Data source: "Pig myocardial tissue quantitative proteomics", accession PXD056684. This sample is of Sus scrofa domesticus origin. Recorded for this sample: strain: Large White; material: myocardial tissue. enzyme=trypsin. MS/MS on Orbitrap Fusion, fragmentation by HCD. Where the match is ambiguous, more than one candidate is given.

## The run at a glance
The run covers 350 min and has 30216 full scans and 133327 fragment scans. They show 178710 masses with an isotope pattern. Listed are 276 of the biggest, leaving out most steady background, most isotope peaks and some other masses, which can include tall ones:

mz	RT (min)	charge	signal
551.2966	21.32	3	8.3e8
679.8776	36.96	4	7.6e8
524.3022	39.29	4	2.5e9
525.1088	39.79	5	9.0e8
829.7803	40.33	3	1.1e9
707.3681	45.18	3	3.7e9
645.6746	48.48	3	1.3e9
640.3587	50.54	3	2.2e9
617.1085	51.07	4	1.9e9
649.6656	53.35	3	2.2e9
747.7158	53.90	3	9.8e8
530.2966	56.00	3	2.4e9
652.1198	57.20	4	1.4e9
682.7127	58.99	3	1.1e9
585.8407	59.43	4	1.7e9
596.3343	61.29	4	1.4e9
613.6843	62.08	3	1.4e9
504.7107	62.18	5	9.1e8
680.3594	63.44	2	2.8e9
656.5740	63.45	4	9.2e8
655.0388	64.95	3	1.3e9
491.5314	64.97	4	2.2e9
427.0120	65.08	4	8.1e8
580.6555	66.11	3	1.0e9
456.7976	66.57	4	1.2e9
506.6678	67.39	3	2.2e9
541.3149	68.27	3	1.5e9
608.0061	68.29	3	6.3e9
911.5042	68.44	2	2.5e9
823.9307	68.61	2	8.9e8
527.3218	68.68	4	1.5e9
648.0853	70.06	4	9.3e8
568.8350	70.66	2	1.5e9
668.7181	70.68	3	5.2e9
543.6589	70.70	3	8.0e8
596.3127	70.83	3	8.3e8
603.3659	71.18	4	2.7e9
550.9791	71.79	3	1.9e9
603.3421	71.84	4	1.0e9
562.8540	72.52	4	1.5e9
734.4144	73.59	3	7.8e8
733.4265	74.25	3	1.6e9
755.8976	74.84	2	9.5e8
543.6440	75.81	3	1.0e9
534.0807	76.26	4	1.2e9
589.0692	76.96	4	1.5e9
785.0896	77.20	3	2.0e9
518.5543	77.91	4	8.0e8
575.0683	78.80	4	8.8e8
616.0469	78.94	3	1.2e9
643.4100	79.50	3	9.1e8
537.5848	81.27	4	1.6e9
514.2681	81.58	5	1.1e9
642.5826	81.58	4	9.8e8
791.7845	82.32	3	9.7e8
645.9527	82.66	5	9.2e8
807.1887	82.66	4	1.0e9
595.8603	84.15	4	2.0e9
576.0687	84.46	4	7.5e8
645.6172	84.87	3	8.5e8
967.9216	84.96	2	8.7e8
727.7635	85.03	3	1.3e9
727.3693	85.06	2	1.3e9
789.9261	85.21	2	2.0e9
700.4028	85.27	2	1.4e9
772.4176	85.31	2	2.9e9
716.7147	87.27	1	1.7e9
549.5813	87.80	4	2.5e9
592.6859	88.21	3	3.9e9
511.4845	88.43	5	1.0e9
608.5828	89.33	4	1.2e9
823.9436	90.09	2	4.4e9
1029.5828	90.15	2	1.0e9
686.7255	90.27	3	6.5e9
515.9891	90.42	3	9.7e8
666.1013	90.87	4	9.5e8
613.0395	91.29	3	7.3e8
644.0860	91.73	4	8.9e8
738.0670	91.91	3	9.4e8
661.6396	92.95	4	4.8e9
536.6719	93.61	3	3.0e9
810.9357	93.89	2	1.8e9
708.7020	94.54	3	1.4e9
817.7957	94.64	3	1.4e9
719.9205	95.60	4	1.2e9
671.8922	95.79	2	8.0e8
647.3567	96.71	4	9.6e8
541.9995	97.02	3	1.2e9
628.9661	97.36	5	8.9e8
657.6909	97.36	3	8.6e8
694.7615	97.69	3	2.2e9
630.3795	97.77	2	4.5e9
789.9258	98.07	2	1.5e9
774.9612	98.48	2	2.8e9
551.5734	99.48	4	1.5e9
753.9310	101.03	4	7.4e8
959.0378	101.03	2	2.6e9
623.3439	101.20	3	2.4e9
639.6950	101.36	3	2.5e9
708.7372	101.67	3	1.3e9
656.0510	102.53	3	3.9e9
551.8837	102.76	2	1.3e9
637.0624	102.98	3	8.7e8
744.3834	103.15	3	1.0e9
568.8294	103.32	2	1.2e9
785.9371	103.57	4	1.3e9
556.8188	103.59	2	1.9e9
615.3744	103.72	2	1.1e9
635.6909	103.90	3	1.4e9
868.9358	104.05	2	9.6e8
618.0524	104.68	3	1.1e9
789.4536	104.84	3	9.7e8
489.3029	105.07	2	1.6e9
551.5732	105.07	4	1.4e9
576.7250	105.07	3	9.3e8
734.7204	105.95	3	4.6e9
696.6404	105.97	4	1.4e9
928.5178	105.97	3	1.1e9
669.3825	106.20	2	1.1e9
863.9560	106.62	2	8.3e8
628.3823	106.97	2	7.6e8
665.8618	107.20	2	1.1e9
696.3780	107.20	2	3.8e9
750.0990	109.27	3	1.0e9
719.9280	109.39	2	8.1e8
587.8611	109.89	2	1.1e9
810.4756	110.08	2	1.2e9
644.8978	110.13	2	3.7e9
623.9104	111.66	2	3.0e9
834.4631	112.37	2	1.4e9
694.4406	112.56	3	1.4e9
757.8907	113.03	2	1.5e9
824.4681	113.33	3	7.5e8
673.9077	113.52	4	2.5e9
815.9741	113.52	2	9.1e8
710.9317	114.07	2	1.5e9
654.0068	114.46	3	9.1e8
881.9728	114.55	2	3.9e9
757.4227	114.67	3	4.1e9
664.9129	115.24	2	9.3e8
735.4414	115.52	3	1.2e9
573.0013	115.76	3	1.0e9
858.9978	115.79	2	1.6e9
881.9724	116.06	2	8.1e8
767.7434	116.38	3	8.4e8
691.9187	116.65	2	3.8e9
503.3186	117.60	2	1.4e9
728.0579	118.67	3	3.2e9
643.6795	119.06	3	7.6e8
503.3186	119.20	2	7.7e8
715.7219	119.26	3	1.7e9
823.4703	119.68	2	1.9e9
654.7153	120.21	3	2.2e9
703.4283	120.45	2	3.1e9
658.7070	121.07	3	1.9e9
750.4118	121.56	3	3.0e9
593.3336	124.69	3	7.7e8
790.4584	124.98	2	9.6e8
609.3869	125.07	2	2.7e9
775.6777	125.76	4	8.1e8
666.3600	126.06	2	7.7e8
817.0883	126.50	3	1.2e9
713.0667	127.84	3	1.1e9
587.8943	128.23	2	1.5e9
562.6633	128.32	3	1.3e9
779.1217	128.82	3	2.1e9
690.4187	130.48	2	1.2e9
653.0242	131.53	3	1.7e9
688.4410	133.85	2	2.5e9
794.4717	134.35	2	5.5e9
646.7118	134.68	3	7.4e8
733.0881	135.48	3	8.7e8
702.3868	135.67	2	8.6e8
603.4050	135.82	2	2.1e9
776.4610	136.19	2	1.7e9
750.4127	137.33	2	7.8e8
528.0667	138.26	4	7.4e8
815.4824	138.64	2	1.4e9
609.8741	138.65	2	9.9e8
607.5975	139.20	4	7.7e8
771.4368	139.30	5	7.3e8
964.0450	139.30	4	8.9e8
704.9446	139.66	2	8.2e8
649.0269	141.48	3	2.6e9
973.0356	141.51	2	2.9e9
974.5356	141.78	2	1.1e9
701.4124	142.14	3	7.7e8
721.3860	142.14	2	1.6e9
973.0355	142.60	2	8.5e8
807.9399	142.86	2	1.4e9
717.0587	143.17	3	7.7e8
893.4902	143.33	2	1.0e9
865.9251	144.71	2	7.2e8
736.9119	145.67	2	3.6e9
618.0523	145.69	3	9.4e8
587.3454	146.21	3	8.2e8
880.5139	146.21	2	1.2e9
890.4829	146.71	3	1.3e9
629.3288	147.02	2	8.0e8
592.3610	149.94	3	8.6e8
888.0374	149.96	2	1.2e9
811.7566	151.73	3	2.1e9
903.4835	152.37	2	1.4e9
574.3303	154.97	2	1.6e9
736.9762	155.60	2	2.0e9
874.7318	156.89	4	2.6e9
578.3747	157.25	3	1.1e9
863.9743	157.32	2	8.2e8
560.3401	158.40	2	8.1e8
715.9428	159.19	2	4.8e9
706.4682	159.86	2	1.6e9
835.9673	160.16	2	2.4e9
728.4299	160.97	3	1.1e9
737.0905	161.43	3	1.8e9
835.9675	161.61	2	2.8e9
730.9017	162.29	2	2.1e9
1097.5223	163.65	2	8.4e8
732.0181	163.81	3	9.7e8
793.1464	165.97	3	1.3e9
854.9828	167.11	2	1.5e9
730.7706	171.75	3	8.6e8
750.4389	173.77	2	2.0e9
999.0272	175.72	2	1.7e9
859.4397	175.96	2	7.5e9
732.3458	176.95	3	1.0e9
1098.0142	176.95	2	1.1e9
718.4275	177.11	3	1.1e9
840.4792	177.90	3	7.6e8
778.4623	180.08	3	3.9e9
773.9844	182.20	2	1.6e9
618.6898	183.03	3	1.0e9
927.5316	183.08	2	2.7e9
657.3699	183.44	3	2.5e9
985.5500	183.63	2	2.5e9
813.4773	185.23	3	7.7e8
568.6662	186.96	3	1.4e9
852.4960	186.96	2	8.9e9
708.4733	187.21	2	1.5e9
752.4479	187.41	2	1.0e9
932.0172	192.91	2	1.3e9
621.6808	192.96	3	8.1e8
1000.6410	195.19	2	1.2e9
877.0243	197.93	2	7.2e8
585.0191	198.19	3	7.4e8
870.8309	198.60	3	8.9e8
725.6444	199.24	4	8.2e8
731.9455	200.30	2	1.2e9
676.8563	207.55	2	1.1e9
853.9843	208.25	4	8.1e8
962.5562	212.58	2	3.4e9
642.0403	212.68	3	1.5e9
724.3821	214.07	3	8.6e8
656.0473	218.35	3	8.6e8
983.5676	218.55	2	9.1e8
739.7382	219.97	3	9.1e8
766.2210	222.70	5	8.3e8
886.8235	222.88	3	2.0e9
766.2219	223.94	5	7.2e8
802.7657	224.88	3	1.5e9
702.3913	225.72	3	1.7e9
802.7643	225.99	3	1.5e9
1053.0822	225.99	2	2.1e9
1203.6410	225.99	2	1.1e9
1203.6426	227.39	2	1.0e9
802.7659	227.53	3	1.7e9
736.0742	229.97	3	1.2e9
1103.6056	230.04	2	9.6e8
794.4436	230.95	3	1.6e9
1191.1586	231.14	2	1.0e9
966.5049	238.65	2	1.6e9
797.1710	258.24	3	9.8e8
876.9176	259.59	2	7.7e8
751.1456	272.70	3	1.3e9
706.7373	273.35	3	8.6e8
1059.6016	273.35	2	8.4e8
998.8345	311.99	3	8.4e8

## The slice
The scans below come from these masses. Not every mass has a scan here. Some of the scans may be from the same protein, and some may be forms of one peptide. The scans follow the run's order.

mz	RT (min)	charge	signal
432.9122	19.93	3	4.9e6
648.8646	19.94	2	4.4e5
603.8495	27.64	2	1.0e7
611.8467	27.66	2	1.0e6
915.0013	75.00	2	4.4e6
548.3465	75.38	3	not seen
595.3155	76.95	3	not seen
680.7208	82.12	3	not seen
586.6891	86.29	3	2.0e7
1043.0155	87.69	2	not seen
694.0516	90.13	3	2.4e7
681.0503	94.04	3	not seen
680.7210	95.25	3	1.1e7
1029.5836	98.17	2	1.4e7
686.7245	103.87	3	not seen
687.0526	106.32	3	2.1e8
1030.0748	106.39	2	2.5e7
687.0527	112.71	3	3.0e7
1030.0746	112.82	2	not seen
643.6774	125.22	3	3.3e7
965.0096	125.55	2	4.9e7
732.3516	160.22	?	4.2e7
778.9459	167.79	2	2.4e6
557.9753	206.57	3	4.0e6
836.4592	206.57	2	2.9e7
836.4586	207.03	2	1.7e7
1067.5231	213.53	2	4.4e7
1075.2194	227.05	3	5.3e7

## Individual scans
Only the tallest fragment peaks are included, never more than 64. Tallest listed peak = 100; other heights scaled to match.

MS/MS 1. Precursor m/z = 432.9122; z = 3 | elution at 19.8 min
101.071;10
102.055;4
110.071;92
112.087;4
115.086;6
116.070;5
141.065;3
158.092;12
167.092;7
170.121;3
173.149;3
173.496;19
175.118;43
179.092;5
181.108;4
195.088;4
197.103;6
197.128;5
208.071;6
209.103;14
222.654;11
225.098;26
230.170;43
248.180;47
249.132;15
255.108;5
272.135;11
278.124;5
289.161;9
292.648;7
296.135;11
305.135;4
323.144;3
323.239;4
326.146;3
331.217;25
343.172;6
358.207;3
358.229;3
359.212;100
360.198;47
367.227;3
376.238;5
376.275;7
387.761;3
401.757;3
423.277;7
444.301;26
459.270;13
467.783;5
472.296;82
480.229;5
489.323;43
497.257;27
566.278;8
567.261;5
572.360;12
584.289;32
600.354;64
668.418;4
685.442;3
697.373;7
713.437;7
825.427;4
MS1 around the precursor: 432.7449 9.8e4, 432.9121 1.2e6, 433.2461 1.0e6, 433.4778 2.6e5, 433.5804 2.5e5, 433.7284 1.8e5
Marked peaks: Q immonium (101.071), E immonium (102.055), H immonium (110.071), R-NH3 immonium (112.087), y1-NH3 (158.092), y1 (175.118), HA-CO internal (181.108), SH-CO internal (197.103), HA internal (209.103), SH internal (225.098), cleaved tag (230.170), y4 2+ (249.132), y2-NH3 (272.135), SHA-H2O internal (278.124), y2 (289.161), y5 2+ (292.648), SHA internal (296.135), HAN internal (323.144), a1 (331.217), y3-NH3 (343.172), b1 (359.212), y3 (360.198), a2 (444.301), b2 (472.296), y4-NH3 (480.229), y4 (497.257), y5-H2O (566.278), y5-NH3 (567.261), a3 (572.360), y5 (584.289), b3 (600.354), a4 (685.442), y6 (697.373), b4 (713.437), y7 (825.427)
Matches:
* (+229.16)-EIQLSHANR (almost certain, 99%)
Protein: Myosin-7 (MYH7, P79293)

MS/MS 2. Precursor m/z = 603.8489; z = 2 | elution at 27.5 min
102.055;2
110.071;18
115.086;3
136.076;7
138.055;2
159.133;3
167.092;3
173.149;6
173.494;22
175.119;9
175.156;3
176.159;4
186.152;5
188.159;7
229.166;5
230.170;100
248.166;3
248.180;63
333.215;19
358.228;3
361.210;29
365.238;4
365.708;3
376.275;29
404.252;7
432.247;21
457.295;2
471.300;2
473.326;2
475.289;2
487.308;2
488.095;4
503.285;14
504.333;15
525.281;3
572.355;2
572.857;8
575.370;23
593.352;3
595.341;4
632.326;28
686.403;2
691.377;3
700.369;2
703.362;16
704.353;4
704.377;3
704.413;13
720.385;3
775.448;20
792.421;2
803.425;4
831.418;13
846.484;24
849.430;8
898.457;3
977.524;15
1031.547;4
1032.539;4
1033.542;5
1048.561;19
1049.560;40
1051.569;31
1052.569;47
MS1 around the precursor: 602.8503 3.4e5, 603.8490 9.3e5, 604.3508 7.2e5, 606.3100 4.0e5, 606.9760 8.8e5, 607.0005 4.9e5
Marked peaks: E immonium (102.055), cleaved tag (230.170), a1 (333.215), b1 (361.210), y1 (376.275), a2 (404.252), b2 (432.247), a3 (475.289), y2-NH3 (487.308), b3 (503.285), y2 (504.333), y3 (575.370), b4 (632.326), y4-H2O (686.403), b5 (703.362), y4 (704.413), y5 (775.448), a6 (803.425), b6 (831.418), y6 (846.484)
Matches:
* (+229.16)-MAAEAQK(+229.16) (almost certain, 99%)
Protein: Myosin-7 (MYH7, P79293)

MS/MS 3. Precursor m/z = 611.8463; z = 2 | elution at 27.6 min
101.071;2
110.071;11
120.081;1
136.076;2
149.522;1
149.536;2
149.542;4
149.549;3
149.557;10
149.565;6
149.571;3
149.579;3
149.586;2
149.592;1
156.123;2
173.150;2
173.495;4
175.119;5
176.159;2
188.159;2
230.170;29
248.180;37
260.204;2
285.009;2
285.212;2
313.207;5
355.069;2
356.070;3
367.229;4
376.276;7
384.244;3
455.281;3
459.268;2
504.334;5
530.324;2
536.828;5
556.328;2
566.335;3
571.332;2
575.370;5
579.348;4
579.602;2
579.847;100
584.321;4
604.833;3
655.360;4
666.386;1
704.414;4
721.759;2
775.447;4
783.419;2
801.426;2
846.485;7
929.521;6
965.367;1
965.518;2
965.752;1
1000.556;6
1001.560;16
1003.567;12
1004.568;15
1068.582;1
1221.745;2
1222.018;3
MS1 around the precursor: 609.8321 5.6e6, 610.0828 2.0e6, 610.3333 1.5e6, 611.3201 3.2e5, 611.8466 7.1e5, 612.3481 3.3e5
Compared with scan 2, the neutral mass is about 15.99 Da heavier. Shared peaks include that scan's y1, y2, y3, y4, y5 and y6.
Marked peaks: Q immonium (101.071), cleaved tag (230.170), y1 (376.276), b2-CH4SO (384.244), b3-CH4SO (455.281), y2 (504.334), y3 (575.370), p-CH4SO 2+ (579.847), b4-CH4SO (584.321), b5-CH4SO (655.360), y4 (704.414), y5 (775.447), b6-CH4SO (783.419), y6 (846.485)
Matches:
* (+229.16)-M(+15.99)AAEAQK(+229.16) (highly likely, 90%)
Protein: Myosin-7 (MYH7, P79293)

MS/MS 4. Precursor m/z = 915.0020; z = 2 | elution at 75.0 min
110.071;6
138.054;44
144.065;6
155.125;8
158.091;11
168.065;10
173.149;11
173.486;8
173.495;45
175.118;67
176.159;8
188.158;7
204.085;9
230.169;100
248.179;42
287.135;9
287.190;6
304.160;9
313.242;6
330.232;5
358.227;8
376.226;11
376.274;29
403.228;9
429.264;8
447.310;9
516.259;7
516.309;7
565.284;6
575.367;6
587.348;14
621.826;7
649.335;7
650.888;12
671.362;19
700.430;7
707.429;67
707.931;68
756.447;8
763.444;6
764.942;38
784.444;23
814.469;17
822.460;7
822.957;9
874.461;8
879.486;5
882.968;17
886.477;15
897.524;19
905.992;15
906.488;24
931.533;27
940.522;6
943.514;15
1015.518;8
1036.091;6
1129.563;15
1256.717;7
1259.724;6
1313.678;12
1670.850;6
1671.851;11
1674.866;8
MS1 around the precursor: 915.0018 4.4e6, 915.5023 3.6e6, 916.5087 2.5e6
Marked peaks: a2 (158.091), y1 (175.118), cleaved tag (230.169), y2-NH3 (287.135), y2 (304.160), y3 (403.228), y4 (516.309), b8 2+ (565.284), y5 (587.348), b9 2+ (621.826), y9 2+ (650.888), y6 (700.430), y10 2+ (707.429), y10 2+ iso1 (707.931), y11 2+ (764.942), y7 (814.469), y12 2+ (822.460), y12 2+ iso1 (822.957), y13 2+ (879.486), b6 (886.477), p-H2O 2+ (905.992), p-NH3 2+ (906.488), y8 (943.514), b7 (1015.518), b8 (1129.563), b10 (1313.678)
Matches:
* ANDDLK(+229.16)ENIAIVER (almost certain, 99%)
Protein: Myosin-7 (MYH7, P79293)

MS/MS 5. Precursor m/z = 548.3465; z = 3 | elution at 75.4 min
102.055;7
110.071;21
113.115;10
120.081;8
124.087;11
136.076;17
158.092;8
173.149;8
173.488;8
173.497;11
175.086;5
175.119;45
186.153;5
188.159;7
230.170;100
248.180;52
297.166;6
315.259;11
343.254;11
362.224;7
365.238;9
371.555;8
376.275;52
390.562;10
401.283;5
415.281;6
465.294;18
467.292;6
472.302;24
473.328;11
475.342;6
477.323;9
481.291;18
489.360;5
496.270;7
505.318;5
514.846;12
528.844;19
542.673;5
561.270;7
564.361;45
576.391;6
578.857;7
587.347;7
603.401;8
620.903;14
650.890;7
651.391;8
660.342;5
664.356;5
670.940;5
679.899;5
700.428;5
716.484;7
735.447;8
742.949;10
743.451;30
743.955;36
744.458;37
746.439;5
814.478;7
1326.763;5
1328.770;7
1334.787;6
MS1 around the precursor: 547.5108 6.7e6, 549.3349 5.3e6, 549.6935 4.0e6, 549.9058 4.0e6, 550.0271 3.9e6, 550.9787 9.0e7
Compared with scan 4, this peptide measures about 185.97 Da lighter. Shared peaks include that scan's y1, y5, y6, y7 and y9 2+. Shifted by that mass, divided by the ion's charge: that scan's b8 2+ to 472.302 (b4 2+ here), b9 2+ to 528.844 (b5 2+ here).
Marked peaks: E immonium (102.055), y1-NH3 (158.092), y1 (175.119), cleaved tag (230.170), a1 (315.259), b1 (343.254), b3 2+ (415.281), b4 2+ (472.302), b5 2+ (528.844), p-NH3 3+ (542.673), b6 2+ (564.361), y5 (587.347), b7 2+ (620.903), y9 2+ (650.890), y9 2+ iso1 (651.391), y6 (700.428), y7 (814.478)
Matches:
* (+229.16)-LK(+229.16)ENIAIVER (almost certain, 99%)
Protein: Myosin-7 (MYH7, P79293)

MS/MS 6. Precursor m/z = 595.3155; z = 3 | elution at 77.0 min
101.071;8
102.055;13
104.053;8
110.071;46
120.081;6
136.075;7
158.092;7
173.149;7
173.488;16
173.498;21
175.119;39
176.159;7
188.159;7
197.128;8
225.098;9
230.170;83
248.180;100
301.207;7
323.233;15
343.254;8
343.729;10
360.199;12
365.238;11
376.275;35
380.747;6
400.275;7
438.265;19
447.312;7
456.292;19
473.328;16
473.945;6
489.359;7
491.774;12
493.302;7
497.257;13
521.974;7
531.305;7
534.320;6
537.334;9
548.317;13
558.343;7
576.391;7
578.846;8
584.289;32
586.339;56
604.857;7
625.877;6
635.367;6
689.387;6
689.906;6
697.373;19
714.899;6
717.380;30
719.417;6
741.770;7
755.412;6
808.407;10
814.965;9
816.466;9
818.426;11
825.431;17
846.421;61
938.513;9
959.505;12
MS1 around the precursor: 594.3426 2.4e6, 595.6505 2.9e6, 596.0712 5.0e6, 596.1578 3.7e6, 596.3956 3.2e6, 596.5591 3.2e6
Relative to scan 1, the neutral mass is about 487.21 Da heavier. Shared peaks include that scan's y1, y3, y4, y5, y6 and y7. Shifted by that mass: scan 1's b1 to 846.421 (b5 here), b2 to 959.505 (b6 here).
Marked peaks: Q immonium (101.071), E immonium (102.055), M immonium (104.053), H immonium (110.071), y1-NH3 (158.092), y1 (175.119), cleaved tag (230.170), b1 (343.254), y3 (360.199), y4 (497.257), a3 (558.343), y5 (584.289), b3 (586.339), a4 (689.387), y6 (697.373), b4 (717.380), y7-NH3 (808.407), a5 (818.426), y7 (825.431), b5 (846.421), y8 (938.513), b6 (959.505)
Matches:
* (+229.16)-LNEMEIQLSHANR (almost certain, 99%)
Protein: Myosin-7 (MYH7, P79293)

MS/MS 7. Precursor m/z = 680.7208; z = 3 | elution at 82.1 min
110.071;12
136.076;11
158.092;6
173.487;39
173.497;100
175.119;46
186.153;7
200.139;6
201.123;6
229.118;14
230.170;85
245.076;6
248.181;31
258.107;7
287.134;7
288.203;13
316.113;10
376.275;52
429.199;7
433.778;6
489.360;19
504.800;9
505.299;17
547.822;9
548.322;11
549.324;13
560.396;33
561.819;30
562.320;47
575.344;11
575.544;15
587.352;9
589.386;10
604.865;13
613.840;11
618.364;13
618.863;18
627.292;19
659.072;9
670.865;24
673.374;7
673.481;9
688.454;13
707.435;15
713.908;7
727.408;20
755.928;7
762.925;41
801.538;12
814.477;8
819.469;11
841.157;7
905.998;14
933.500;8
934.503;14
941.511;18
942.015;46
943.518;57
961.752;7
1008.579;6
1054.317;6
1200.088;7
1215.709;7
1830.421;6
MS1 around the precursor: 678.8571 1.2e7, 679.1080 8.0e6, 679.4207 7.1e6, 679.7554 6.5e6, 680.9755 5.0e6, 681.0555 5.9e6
Marked peaks: y1-NH3 (158.092), y1 (175.119), cleaved tag (230.170), y2-NH3 (287.134), b6 2+ (549.324), y5 (587.352), b7 2+ (613.840), b4 (627.292), b8 2+ (670.865), y10 2+ (707.435), b9 2+ (727.408), b10 2+ (762.925), y7 (814.477), b11 2+ (819.469), y8 (943.518)
Matches:
* (+229.16)-ANDD(-18.01)LK(+229.16)ENIAIVER (about even, 45%)
* (+229.16)-AND(-18.01)DLK(+229.16)ENIAIVER (about even, 40%)
Same sequence; the site is what is uncertain.
Protein: Myosin-7 (MYH7, P79293)

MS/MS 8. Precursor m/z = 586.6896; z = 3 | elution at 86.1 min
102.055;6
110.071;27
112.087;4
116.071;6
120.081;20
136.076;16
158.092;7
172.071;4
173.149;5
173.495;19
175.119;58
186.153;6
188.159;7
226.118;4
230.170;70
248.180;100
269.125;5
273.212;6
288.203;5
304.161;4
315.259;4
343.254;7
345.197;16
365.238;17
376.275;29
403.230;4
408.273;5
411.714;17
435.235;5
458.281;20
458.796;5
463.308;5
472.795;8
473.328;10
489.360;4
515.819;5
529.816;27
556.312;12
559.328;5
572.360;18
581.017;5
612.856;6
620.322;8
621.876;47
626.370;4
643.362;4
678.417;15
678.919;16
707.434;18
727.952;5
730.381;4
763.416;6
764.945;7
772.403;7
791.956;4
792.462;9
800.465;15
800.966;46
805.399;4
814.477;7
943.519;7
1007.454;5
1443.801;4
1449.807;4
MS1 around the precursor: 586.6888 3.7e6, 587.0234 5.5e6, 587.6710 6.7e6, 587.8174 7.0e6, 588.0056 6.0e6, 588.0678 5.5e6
Against scan 4, the neutral mass is about 70.94 Da lighter. Shared peaks include scan 4's y1, y2, y3, y7, y8 and y10 2+. Moved by the same mass, divided by the ion's charge: that scan's b8 2+ to 529.816 (b5 2+ here).
Marked peaks: E immonium (102.055), R-NH3 immonium (112.087), y1-NH3 (158.092), y1 (175.119), cleaved tag (230.170), y2 (304.161), b1 (345.197), y3 (403.230), b3 2+ (408.273), b2 (458.281), b4 2+ (472.795), b5 2+ (529.816), p-NH3 3+ (581.017), b7 2+ (621.876), b8 2+ (678.417), b8 2+ iso1 (678.919), y10 2+ (707.434), b9 2+ (727.952), y7 (814.477), y8 (943.519)
Matches:
* (+229.16)-DLK(+229.16)ENIAIVER (almost certain, 99%)
Protein: Myosin-7 (MYH7, P79293)

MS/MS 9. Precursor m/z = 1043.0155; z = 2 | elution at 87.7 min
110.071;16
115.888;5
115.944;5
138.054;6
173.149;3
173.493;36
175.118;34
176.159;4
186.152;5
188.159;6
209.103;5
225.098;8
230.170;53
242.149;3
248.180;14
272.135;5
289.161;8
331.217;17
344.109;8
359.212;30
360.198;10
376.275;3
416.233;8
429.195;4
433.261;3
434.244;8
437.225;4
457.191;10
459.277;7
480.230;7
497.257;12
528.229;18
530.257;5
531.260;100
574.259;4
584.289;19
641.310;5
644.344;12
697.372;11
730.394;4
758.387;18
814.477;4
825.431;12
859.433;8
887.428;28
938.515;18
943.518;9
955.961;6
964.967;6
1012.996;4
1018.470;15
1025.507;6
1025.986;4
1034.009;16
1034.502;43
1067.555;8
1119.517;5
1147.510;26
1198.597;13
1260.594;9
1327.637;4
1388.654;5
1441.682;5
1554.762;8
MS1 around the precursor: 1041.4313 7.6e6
Relative to scan 6, this peptide measures about 301.09 Da heavier. Recurring here: scan 6's y1, y3, y4, y5, y6, y7 and y8. Shifted by that mass: that scan's b1 to 644.344 (b4 here), b3 to 887.428 (b6 here), b4 to 1018.470 (b7 here), b5 to 1147.510 (b8 here), b6 to 1260.594 (b9 here).
Marked peaks: H immonium (110.071), y1 (175.118), HA internal (209.103), SH internal (225.098), cleaved tag (230.170), IQ internal (242.149), y2-NH3 (272.135), y2 (289.161), a1 (331.217), b1 (359.212), y3 (360.198), b2 (416.233), y4-NH3 (480.230), y4 (497.257), b3 (531.260), y5 (584.289), b4 (644.344), y6 (697.372), a5 (730.394), b5 (758.387), y7 (825.431), a6 (859.433), b6 (887.428), y8 (938.515), b15 2+ (955.961), b7 (1018.470), p-H2O 2+ (1034.009), p-NH3 2+ (1034.502), y9 (1067.555), a8 (1119.517), b8 (1147.510), y10 (1198.597), b9 (1260.594), y11 (1327.637), b10 (1388.654), y12 (1441.682), y13 (1554.762)
Matches:
* (+229.16)-EGDLNEMEIQLSHANR (almost certain, 99%)
Protein: Myosin-7 (MYH7, P79293)

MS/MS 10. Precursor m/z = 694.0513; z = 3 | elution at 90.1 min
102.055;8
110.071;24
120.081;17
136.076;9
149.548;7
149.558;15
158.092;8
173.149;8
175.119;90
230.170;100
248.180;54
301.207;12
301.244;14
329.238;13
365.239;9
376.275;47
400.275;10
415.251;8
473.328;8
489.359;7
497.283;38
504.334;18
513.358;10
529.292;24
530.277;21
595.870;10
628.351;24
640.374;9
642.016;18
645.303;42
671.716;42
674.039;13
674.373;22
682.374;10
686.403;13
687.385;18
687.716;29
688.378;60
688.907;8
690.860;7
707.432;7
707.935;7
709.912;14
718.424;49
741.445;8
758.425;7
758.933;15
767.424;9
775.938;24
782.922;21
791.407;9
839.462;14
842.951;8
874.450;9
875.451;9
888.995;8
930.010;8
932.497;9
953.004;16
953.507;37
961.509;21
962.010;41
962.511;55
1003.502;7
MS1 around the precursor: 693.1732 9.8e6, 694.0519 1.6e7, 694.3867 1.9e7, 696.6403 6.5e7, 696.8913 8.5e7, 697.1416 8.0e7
Against scan 8, the neutral mass is about 322.09 Da heavier. Recurring here: scan 8's y1. Shifted by that mass, divided by the ion's charge: scan 8's b5 2+ to 690.860 (b8 2+ here), b7 2+ to 782.922 (b10 2+ here), b8 2+ to 839.462 (b11 2+ here), b9 2+ to 888.995 (b12 2+ here).
Marked peaks: E immonium (102.055), y1-NH3 (158.092), y1 (175.119), cleaved tag (230.170), b1 (301.207), b2 (415.251), b3 (530.277), b4 (645.303), p-NH3 3+ (688.378), b8 2+ (690.860), y10-NH3 2+ (709.912), y10 2+ (718.424), y11-NH3 2+ (767.424), y11 2+ (775.938), b10 2+ (782.922), b11 2+ (839.462), b12 2+ (888.995)
Matches:
* (+229.16)-ANDDLK(+229.16)ENIAIVER + a sodium ion in place of a proton (+21.982 Da) (site open) (highly likely, 90%)
Protein: Myosin-7 (MYH7, P79293)

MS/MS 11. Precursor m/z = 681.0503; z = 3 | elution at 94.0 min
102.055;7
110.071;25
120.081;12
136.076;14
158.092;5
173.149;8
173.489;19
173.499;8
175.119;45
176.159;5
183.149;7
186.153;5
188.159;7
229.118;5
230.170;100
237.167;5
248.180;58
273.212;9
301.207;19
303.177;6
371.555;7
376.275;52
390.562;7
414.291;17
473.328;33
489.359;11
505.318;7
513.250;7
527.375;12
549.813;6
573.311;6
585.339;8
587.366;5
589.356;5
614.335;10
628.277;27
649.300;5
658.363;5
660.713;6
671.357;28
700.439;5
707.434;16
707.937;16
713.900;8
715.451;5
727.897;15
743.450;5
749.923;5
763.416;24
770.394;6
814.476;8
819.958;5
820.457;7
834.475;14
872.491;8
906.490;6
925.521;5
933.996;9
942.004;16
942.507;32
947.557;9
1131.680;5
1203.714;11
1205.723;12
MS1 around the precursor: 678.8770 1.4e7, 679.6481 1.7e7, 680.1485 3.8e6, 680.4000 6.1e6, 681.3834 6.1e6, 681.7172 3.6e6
Against scan 4, this peptide measures about 212.14 Da heavier. Recurring here: that scan's y1, y6, y7 and y10 2+. Moved by the same mass, divided by the ion's charge: that scan's b8 2+ to 671.357, b9 2+ to 727.897.
Marked peaks: E immonium (102.055), y1-NH3 (158.092), y1 (175.119), cleaved tag (230.170), a1 (273.212), b1 (301.207), b3 (513.250), b6 2+ (549.813), b7 2+ (614.335), b4 (628.277), b8 2+ (671.357), y6 (700.439), y10 2+ (707.434), y10 2+ iso1 (707.937), b9 2+ (727.897), b10 2+ (763.416), y7 (814.476), b11 2+ (819.958), b11 2+ iso1 (820.457)
Matches:
* (+229.16)-AN(-17.03)DDLK(+229.16)ENIAIVER (more likely than not, 75%)
Protein: Myosin-7 (MYH7, P79293), if the peptide is right

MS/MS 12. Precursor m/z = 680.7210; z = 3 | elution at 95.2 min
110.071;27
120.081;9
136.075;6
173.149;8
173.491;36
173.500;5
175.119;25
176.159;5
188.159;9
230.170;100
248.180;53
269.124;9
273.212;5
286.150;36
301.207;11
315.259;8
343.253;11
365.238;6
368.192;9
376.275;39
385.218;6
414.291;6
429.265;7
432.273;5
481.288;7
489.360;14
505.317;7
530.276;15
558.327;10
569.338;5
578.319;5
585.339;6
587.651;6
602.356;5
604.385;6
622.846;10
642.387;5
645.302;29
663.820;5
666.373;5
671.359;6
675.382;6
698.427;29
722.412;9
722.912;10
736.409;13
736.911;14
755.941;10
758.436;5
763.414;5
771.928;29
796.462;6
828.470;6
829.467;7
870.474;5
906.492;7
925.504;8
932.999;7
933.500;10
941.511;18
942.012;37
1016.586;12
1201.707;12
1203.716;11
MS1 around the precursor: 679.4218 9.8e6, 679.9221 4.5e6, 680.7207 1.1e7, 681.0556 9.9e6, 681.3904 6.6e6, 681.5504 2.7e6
Against scan 10, the neutral mass is about 39.99 Da lighter. Shared peaks include scan 10's b1, b3, b4 and y1. Moved by the same mass, divided by the ion's charge: scan 10's y10 2+ to 698.427, y11 2+ to 755.941.
Marked peaks: y1 (175.119), cleaved tag (230.170), y2-NH3 (269.124), a1 (273.212), y2 (286.150), b1 (301.207), y3-NH3 (368.192), y3 (385.218), b3 (530.276), b6 2+ (558.327), y5 (569.338), b7 2+ (622.846), b4 (645.302), b8-NH3 2+ (671.359), y10 2+ (698.427), b9 2+ (736.409), b9 2+ iso1 (736.911), y11 2+ (755.941), b10-NH3 2+ (763.414), b10 2+ (771.928), y7 (796.462), b11 2+ (828.470), y13 2+ (870.474), y8 (925.504)
Matches:
* (+229.16)-ANDDLK(+229.16)ENIAIVE(-18.01)R (highly likely, 90%)
Protein: Myosin-7 (MYH7, P79293)

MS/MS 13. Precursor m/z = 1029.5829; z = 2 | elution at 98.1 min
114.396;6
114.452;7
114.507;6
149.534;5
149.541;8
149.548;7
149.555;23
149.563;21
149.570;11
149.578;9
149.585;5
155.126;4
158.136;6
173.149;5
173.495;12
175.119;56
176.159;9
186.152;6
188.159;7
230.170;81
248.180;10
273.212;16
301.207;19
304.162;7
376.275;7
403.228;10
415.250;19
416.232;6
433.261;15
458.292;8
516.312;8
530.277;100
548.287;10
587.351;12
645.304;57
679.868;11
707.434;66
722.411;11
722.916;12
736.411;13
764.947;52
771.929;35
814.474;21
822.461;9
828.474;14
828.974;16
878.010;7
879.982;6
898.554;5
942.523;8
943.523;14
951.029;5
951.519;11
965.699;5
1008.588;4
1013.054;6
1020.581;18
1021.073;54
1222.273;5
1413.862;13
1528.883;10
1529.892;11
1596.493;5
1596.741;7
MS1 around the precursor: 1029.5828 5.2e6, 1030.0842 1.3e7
Against scan 4, this peptide measures about 229.16 Da heavier. Shared peaks include scan 4's y3, y4, y5, y7, y8, y10 2+, y11 2+ and y12 2+. Moved by the same mass, divided by the ion's charge: scan 4's b8 2+ to 679.868, b9 2+ to 736.411.
Marked peaks: y1 (175.119), cleaved tag (230.170), a1 (273.212), b1 (301.207), y2 (304.162), y3 (403.228), b2 (415.250), y4 (516.312), b3 (530.277), y5 (587.351), b4 (645.304), b8 2+ (679.868), y10 2+ (707.434), b9 2+ (736.411), y11 2+ (764.947), b10 2+ (771.929), y7 (814.474), y12 2+ (822.461), b11 2+ (828.474), b11 2+ iso1 (828.974), b12 2+ (878.010), b13 2+ (942.523), y8 (943.523), p-H2O 2+ (1020.581), p-NH3 2+ (1021.073), y10 (1413.862), y11 (1528.883), y11 iso1 (1529.892)
Matches:
* (+229.16)-ANDDLK(+229.16)ENIAIVER (almost certain, 99%)
Protein: Myosin-7 (MYH7, P79293)

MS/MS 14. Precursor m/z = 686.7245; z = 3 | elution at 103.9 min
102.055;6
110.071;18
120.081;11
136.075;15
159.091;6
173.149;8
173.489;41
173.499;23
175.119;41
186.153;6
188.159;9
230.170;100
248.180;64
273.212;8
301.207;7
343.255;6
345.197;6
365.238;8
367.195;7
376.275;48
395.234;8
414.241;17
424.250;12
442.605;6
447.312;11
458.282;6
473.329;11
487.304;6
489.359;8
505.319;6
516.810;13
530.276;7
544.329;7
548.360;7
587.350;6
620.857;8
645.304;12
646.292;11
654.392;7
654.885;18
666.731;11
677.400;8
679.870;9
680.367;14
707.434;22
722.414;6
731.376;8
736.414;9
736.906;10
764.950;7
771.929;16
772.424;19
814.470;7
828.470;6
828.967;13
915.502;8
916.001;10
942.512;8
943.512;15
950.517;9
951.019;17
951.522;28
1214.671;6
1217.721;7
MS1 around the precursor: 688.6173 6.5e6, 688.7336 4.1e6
The same neutral mass as scan 13, at another charge, but 6 min later. The peaks in common include that scan's b10 2+, b11 2+, y1, y5, y7, y8, y10 2+ and y11 2+.
Marked peaks: E immonium (102.055), y1 (175.119), cleaved tag (230.170), a1 (273.212), b1 (301.207), b3 (530.276), y5 (587.350), b4 (645.304), b8 2+ (679.870), b8 2+ iso1 (680.367), y10 2+ (707.434), b9 2+ (736.414), y11 2+ (764.950), b10 2+ (771.929), b10 2+ iso1 (772.424), y7 (814.470), b11 2+ (828.470), y8 (943.512)
Matches:
* (+229.16)-ANDDLK(+229.16)ENIAIVER (almost certain, 99%)
Protein: Myosin-7 (MYH7, P79293)

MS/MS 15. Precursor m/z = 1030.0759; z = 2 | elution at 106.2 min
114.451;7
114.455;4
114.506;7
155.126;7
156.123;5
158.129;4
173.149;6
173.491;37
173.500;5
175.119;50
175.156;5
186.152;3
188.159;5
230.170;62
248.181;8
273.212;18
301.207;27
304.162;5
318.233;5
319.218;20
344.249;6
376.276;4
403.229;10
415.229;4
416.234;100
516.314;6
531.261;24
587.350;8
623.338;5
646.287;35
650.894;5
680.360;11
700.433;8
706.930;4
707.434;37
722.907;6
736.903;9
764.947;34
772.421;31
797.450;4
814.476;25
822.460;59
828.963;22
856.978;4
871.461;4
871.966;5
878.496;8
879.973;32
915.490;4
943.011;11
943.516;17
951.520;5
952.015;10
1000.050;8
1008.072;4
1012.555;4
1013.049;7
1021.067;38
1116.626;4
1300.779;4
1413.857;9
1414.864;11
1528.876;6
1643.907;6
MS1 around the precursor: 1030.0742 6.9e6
Relative to scan 14, this peptide measures about 0.99 Da heavier. Shared peaks include that scan's b1, y1, y5, y7, y8, y10 2+ and y11 2+. Moved by the same mass, divided by the ion's charge: scan 14's b3 to 531.261, b4 to 646.287, b8 2+ to 680.360, b9 2+ to 736.903, b10 2+ to 772.421.
Marked peaks: y1 (175.119), cleaved tag (230.170), a1 (273.212), b1 (301.207), y2 (304.162), y3 (403.229), b2 (416.234), y4 (516.314), b3 (531.261), y5 (587.350), b7 2+ (623.338), b4 (646.287), y9 2+ (650.894), b8 2+ (680.360), y6 (700.433), y10 2+ (707.434), b9 2+ (736.903), y11 2+ (764.947), b10 2+ (772.421), y7-NH3 (797.450), y7 (814.476), y12 2+ (822.460), b11 2+ (828.963), y13-NH3 2+ (871.461), y13-NH3 2+ iso1 (871.966), b12 2+ (878.496), y13 2+ (879.973), b13 2+ (943.011), y8 (943.516), p-H2O 2+ (1021.067), b6 (1116.626), y9 (1300.779), y10 (1413.857), y10 iso1 (1414.864), y11 (1528.876), y12 (1643.907)
Matches:
* (+229.16)-AN(+0.98)DDLK(+229.16)ENIAIVER (almost certain, 99%)
Protein: Myosin-7 (MYH7, P79293)

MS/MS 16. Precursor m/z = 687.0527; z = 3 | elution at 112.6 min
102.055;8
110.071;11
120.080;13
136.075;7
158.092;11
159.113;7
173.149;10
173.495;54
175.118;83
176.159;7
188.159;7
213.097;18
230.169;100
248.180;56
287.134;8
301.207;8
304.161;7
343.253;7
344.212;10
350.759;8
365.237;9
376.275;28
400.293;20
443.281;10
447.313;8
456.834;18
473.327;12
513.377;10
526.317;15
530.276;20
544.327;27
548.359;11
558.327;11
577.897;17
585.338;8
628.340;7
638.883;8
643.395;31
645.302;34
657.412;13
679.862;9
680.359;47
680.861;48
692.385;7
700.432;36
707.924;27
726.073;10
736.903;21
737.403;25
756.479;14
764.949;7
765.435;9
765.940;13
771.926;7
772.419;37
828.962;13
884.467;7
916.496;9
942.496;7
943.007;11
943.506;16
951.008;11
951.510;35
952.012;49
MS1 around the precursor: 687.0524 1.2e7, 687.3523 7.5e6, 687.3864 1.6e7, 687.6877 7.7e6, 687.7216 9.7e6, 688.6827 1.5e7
Same neutral mass as scan 15, at another charge, but 6 min later. A modification may sit on another residue here, which would move the fragments between the two sites. Recurring here: that scan's b1, b8 2+, b9 2+, b10 2+, b11 2+, y1, y2 and y6.
Marked peaks: E immonium (102.055), y1-NH3 (158.092), y1 (175.118), cleaved tag (230.169), y2-NH3 (287.134), b1 (301.207), y2 (304.161), b3 (530.276), b6 2+ (558.327), b4 (645.302), b8 2+ (680.359), b8 2+ iso1 (680.861), y6 (700.432), y10 2+ (707.924), b9 2+ (736.903), b9 2+ iso1 (737.403), y11 2+ (765.435), y11 2+ iso1 (765.940), b10 2+ (772.419), b11 2+ (828.962)
Matches:
* (+229.16)-ANDDLK(+229.16)EN(+0.98)IAIVER (almost certain, 98%)
Protein: Myosin-7 (MYH7, P79293)

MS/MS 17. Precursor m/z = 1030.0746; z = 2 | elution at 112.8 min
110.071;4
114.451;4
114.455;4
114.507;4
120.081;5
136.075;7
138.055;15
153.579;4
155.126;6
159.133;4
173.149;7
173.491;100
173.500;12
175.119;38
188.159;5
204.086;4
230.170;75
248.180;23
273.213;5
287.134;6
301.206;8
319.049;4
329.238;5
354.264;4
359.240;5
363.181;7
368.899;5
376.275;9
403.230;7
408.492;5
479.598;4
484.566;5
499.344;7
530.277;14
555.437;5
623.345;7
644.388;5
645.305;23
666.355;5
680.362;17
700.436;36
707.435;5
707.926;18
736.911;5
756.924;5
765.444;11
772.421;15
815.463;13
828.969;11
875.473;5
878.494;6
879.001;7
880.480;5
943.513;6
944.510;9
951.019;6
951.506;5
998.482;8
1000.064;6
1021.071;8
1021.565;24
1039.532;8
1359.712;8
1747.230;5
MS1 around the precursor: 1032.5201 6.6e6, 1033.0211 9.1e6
The same neutral mass as scan 16, at another charge and at about the same time. The peaks in common include scan 16's b8 2+, b9 2+, b10 2+, b11 2+, y1, y6, y10 2+ and y11 2+.
Marked peaks: y1 (175.119), cleaved tag (230.170), a1 (273.213), y2-NH3 (287.134), b1 (301.206), y3 (403.230), b3 (530.277), b4 (645.305), b8 2+ (680.362), y6 (700.436), y10 2+ (707.926), b9 2+ (736.911), y11-NH3 2+ (756.924), y11 2+ (765.444), b10 2+ (772.421), y7 (815.463), b11 2+ (828.969), b12 2+ (878.494), b12 2+ iso1 (879.001), y8 (944.510), p-H2O 2+ (1021.071), p-NH3 2+ (1021.565), b8 (1359.712)
Matches:
* (+229.16)-ANDDLK(+229.16)EN(+0.98)IAIVER (almost certain, 99%)
Protein: Myosin-7 (MYH7, P79293)

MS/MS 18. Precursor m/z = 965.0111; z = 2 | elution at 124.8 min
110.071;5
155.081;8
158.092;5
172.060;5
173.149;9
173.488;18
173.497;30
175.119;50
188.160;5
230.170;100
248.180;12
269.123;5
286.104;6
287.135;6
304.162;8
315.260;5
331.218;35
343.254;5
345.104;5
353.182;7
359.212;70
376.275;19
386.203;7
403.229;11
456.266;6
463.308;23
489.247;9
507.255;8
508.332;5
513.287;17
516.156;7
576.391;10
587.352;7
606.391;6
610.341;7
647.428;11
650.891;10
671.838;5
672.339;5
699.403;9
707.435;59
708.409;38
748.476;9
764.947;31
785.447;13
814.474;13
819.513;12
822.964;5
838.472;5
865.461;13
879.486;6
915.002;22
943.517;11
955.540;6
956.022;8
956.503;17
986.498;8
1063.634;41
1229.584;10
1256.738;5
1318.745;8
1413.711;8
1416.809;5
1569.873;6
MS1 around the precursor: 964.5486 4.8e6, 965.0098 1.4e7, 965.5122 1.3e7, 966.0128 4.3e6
Against scan 4, the neutral mass is about 100.02 Da heavier. Recurring here: scan 4's y1, y2, y3, y5, y7 and y8. Moved by the same mass, divided by the ion's charge: scan 4's b6 to 986.498, b8 to 1229.584, b9 2+ to 671.838, b10 to 1413.711.
Marked peaks: y1-NH3 (158.092), y1 (175.119), cleaved tag (230.170), y2-NH3 (287.135), y2 (304.162), y3-NH3 (386.203), y3 (403.229), y5 (587.352), b9 2+ (671.838), b9 2+ iso1 (672.339), y7 (814.474), y8 (943.517), p-NH3 2+ (956.503), b6 (986.498), b8 (1229.584), b10 (1413.711)
Matches:
* (+229.16)-ANDDLK(+100.02)ENIAIVER (highly likely, 90%)
Protein: Myosin-7 (MYH7, P79293)

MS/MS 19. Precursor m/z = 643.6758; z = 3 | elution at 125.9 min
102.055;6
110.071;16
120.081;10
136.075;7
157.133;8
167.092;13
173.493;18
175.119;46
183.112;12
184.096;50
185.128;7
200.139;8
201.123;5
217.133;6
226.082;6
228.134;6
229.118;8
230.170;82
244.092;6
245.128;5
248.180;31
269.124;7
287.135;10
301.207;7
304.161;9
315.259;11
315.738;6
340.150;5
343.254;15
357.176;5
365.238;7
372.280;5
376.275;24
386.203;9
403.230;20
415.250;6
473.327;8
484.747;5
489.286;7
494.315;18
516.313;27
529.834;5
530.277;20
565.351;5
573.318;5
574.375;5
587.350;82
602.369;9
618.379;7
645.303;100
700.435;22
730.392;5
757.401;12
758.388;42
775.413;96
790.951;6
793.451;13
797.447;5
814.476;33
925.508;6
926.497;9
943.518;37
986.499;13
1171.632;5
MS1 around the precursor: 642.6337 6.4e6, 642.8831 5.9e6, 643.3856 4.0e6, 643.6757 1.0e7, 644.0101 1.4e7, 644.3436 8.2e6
The same neutral mass as scan 18, at another charge. Recurring here: scan 18's b6, y1, y2, y3, y5, y7 and y8.
Marked peaks: E immonium (102.055), IA-CO internal (157.133), y1 (175.119), IA internal (185.128), NI-CO internal (200.139), DL-CO internal (201.123), EN-H2O internal (226.082), NI internal (228.134), DL internal (229.118), cleaved tag (230.170), EN internal (244.092), y2-NH3 (287.135), b1 (301.207), y2 (304.161), ENI internal (357.176), y3-NH3 (386.203), y3 (403.230), b2 (415.250), b6-H2O 2+ (484.747), y4 (516.313), b3 (530.277), y5 (587.350), b4 (645.303), y6 (700.435), a5 (730.392), b5 (758.388), y7-NH3 (797.447), y7 (814.476), y8-H2O (925.508), y8-NH3 (926.497), y8 (943.518), b6 (986.499), y9 (1171.632)
Matches:
* (+229.16)-ANDDLK(+100.02)ENIAIVER (highly likely, 90%)
Protein: Myosin-7 (MYH7, P79293)

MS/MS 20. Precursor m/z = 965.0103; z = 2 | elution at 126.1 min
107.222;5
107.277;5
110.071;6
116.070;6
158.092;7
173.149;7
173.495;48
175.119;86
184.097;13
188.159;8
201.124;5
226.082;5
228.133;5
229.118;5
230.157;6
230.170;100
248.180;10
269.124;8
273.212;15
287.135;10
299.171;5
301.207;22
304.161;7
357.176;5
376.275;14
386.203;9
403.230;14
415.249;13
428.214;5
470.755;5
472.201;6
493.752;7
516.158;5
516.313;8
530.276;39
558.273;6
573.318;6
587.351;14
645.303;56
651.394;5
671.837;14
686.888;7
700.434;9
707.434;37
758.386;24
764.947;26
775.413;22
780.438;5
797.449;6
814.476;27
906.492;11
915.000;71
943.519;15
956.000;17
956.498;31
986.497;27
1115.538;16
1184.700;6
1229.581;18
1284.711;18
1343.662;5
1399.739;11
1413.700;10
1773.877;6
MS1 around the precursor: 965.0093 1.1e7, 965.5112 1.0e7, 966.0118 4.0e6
The same neutral mass as scan 19, at another charge and at about the same time. Shared peaks include that scan's y1, y2, y3, y4, y5, y6, y7 and y8.
Marked peaks: y1-NH3 (158.092), y1 (175.119), DL-CO internal (201.124), NI internal (228.133), DL internal (229.118), cleaved tag (230.170), a1 (273.212), y2-NH3 (287.135), NIA internal (299.171), b1 (301.207), y2 (304.161), ENI internal (357.176), y3-NH3 (386.203), y3 (403.230), b2 (415.249), ENIA internal (428.214), K(+100.02)EN internal (472.201), y4 (516.313), b3 (530.276), b7 2+ (558.273), y5 (587.351), b4 (645.303), b9 2+ (671.837), y6 (700.434), b5 (758.386), y7-NH3 (797.449), y7 (814.476), y8 (943.519), p-H2O 2+ (956.000), p-NH3 2+ (956.498), b6 (986.497), b7 (1115.538), b8 (1229.581), y10 (1284.711), y11 (1399.739), b10 (1413.700)
Matches:
* (+229.16)-ANDDLK(+100.02)ENIAIVER (highly likely, 90%)
Protein: Myosin-7 (MYH7, P79293)

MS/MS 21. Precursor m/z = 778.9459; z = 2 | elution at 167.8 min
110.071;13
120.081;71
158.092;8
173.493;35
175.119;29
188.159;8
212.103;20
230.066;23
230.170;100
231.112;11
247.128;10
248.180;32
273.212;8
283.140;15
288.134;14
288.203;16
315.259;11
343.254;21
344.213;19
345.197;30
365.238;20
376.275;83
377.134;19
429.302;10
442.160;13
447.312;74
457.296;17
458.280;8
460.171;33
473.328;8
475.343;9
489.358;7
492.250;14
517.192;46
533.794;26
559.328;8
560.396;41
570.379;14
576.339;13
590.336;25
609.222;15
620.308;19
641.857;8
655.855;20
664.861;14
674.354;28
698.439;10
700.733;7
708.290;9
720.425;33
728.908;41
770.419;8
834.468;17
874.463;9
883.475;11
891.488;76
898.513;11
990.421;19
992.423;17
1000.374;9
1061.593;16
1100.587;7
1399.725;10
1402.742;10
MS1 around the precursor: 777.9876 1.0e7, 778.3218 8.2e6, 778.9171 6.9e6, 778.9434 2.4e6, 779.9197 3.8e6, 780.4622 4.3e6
Marked peaks: y1-NH3 (158.092), y1 (175.119), cleaved tag (230.170), y2 (288.203), b1 (344.213), a2 (429.302), b2 (457.296), b3 (570.379), b4 (698.439), b6 (898.513), y9 (1100.587)
Matches:
* (+229.16)-NLLQAEIEELR (about even, 45%)
* (+229.16)-NLLQAELEELR (about even, 45%)
These differ only by I and L, which have the same mass.
Protein: Myosin-7 (MYH7, P79293) (or a close relative)

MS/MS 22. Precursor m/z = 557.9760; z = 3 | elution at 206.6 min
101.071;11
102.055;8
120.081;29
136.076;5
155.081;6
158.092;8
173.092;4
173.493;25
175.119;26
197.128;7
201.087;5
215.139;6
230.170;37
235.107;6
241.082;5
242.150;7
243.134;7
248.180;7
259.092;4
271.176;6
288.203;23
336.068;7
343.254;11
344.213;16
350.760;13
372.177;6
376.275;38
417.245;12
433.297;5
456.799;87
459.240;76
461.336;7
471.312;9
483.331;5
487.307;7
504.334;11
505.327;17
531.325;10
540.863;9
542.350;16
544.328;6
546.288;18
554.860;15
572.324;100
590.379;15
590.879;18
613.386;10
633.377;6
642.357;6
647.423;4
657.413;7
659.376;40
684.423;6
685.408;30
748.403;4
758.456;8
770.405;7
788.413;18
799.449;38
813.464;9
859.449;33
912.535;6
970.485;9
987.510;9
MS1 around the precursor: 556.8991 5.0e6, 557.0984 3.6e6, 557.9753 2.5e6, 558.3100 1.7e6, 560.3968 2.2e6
Marked peaks: Q immonium (101.071), E immonium (102.055), y1-NH3 (158.092), AE-CO internal (173.092), y1 (175.119), AE internal (201.087), EL-CO internal (215.139), cleaved tag (230.170), EE-H2O internal (241.082), LQ internal (242.150), EL internal (243.134), EE internal (259.092), y2-NH3 (271.176), y2 (288.203), b1 (344.213), ELE internal (372.177), y3 (417.245), b2 (459.240), a3 (544.328), y4 (546.288), b3 (572.324), a4 (657.413), y5 (659.376), b4 (685.408), y6-H2O (770.405), y6 (788.413), b5 (813.464), y7 (859.449), y8-NH3 (970.485), y8 (987.510)
Matches:
* (+229.16)-NN(+0.98)LLQAELEELR (almost certain, 98%)
Protein: Myosin-7 (MYH7, P79293)

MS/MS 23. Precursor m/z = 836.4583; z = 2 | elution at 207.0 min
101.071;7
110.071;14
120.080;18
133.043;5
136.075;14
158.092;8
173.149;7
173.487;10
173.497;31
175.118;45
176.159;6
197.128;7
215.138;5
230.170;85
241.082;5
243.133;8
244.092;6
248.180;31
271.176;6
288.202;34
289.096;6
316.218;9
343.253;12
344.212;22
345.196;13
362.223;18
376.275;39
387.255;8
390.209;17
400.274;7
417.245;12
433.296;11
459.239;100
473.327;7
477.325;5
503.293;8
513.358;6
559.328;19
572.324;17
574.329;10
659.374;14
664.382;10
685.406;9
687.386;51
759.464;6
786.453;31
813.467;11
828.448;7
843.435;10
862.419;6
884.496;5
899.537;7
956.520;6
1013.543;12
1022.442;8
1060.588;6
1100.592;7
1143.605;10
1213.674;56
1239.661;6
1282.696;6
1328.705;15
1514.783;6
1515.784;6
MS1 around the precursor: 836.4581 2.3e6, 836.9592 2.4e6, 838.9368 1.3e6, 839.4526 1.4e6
Same neutral mass as scan 22, at another charge and at about the same time. Shared peaks include scan 22's b2, b3, b4, b5, y1, y2, y3 and y5.
Marked peaks: Q immonium (101.071), y1-NH3 (158.092), y1 (175.118), cleaved tag (230.170), y2-NH3 (271.176), y2 (288.202), a1 (316.218), b1 (344.212), y3 (417.245), b2 (459.239), b3 (572.324), y5 (659.374), b4 (685.406), b5 (813.467), b6 (884.496), b7 (1013.543), y9 (1100.592), y10 (1213.674), y11 (1328.705)
Matches:
* (+229.16)-NN(+0.98)LLQAELEELR (almost certain, 99%)
Protein: Myosin-7 (MYH7, P79293)

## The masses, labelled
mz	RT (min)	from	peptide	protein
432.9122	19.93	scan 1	(+229.16)-EIQLSHANR	MYH7
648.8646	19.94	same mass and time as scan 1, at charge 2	(+229.16)-EIQLSHANR	MYH7
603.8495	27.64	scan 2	(+229.16)-MAAEAQK(+229.16)	MYH7
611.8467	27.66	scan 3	(+229.16)-M(+15.99)AAEAQK(+229.16)	MYH7
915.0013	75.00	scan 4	ANDDLK(+229.16)ENIAIVER	MYH7
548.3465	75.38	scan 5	(+229.16)-LK(+229.16)ENIAIVER	MYH7
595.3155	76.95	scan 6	(+229.16)-LNEMEIQLSHANR	MYH7
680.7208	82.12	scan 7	(+229.16)-ANDD(-18.01)LK(+229.16)ENIAIVER (site uncertain)	MYH7
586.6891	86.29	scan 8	(+229.16)-DLK(+229.16)ENIAIVER	MYH7
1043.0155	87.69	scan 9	(+229.16)-EGDLNEMEIQLSHANR	MYH7
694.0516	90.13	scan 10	(+229.16)-ANDDLK(+229.16)ENIAIVER + a sodium ion in place of a proton (+21.982 Da) (site open)	MYH7
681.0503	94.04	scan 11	(+229.16)-AN(-17.03)DDLK(+229.16)ENIAIVER (uncertain)	MYH7, if the peptide is right
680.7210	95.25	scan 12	(+229.16)-ANDDLK(+229.16)ENIAIVE(-18.01)R	MYH7
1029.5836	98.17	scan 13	(+229.16)-ANDDLK(+229.16)ENIAIVER	MYH7
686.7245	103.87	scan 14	(+229.16)-ANDDLK(+229.16)ENIAIVER	MYH7
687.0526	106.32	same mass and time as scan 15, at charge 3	(+229.16)-AN(+0.98)DDLK(+229.16)ENIAIVER	MYH7
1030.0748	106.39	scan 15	(+229.16)-AN(+0.98)DDLK(+229.16)ENIAIVER	MYH7
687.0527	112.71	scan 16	(+229.16)-ANDDLK(+229.16)EN(+0.98)IAIVER	MYH7
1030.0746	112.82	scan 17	(+229.16)-ANDDLK(+229.16)EN(+0.98)IAIVER	MYH7
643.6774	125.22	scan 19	(+229.16)-ANDDLK(+100.02)ENIAIVER	MYH7
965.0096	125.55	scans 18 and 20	(+229.16)-ANDDLK(+100.02)ENIAIVER	MYH7
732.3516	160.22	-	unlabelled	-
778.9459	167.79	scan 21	(+229.16)-NLLQAEIEELR (I or L uncertain)	MYH7 (or a close relative)
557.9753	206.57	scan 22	(+229.16)-NN(+0.98)LLQAELEELR	MYH7
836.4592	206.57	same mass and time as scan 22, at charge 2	(+229.16)-NN(+0.98)LLQAELEELR	MYH7
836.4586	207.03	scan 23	(+229.16)-NN(+0.98)LLQAELEELR	MYH7
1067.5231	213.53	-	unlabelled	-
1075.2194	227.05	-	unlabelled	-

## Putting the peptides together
- Scans 1, 2, 3, 4, 5, 6, 7, 8, 9, 10, 12, 13, 14, 15, 16, 17, 18, 19, 20, 21, 22 and 23: 9 peptides of Myosin-7 (MYH7, P79293). These scans cover residues 1619-1641, 1663-1676 and 1678-1689 of its 1935 residues. 1 of the peptides could also come from a close relative. Scan 11 may belong here too.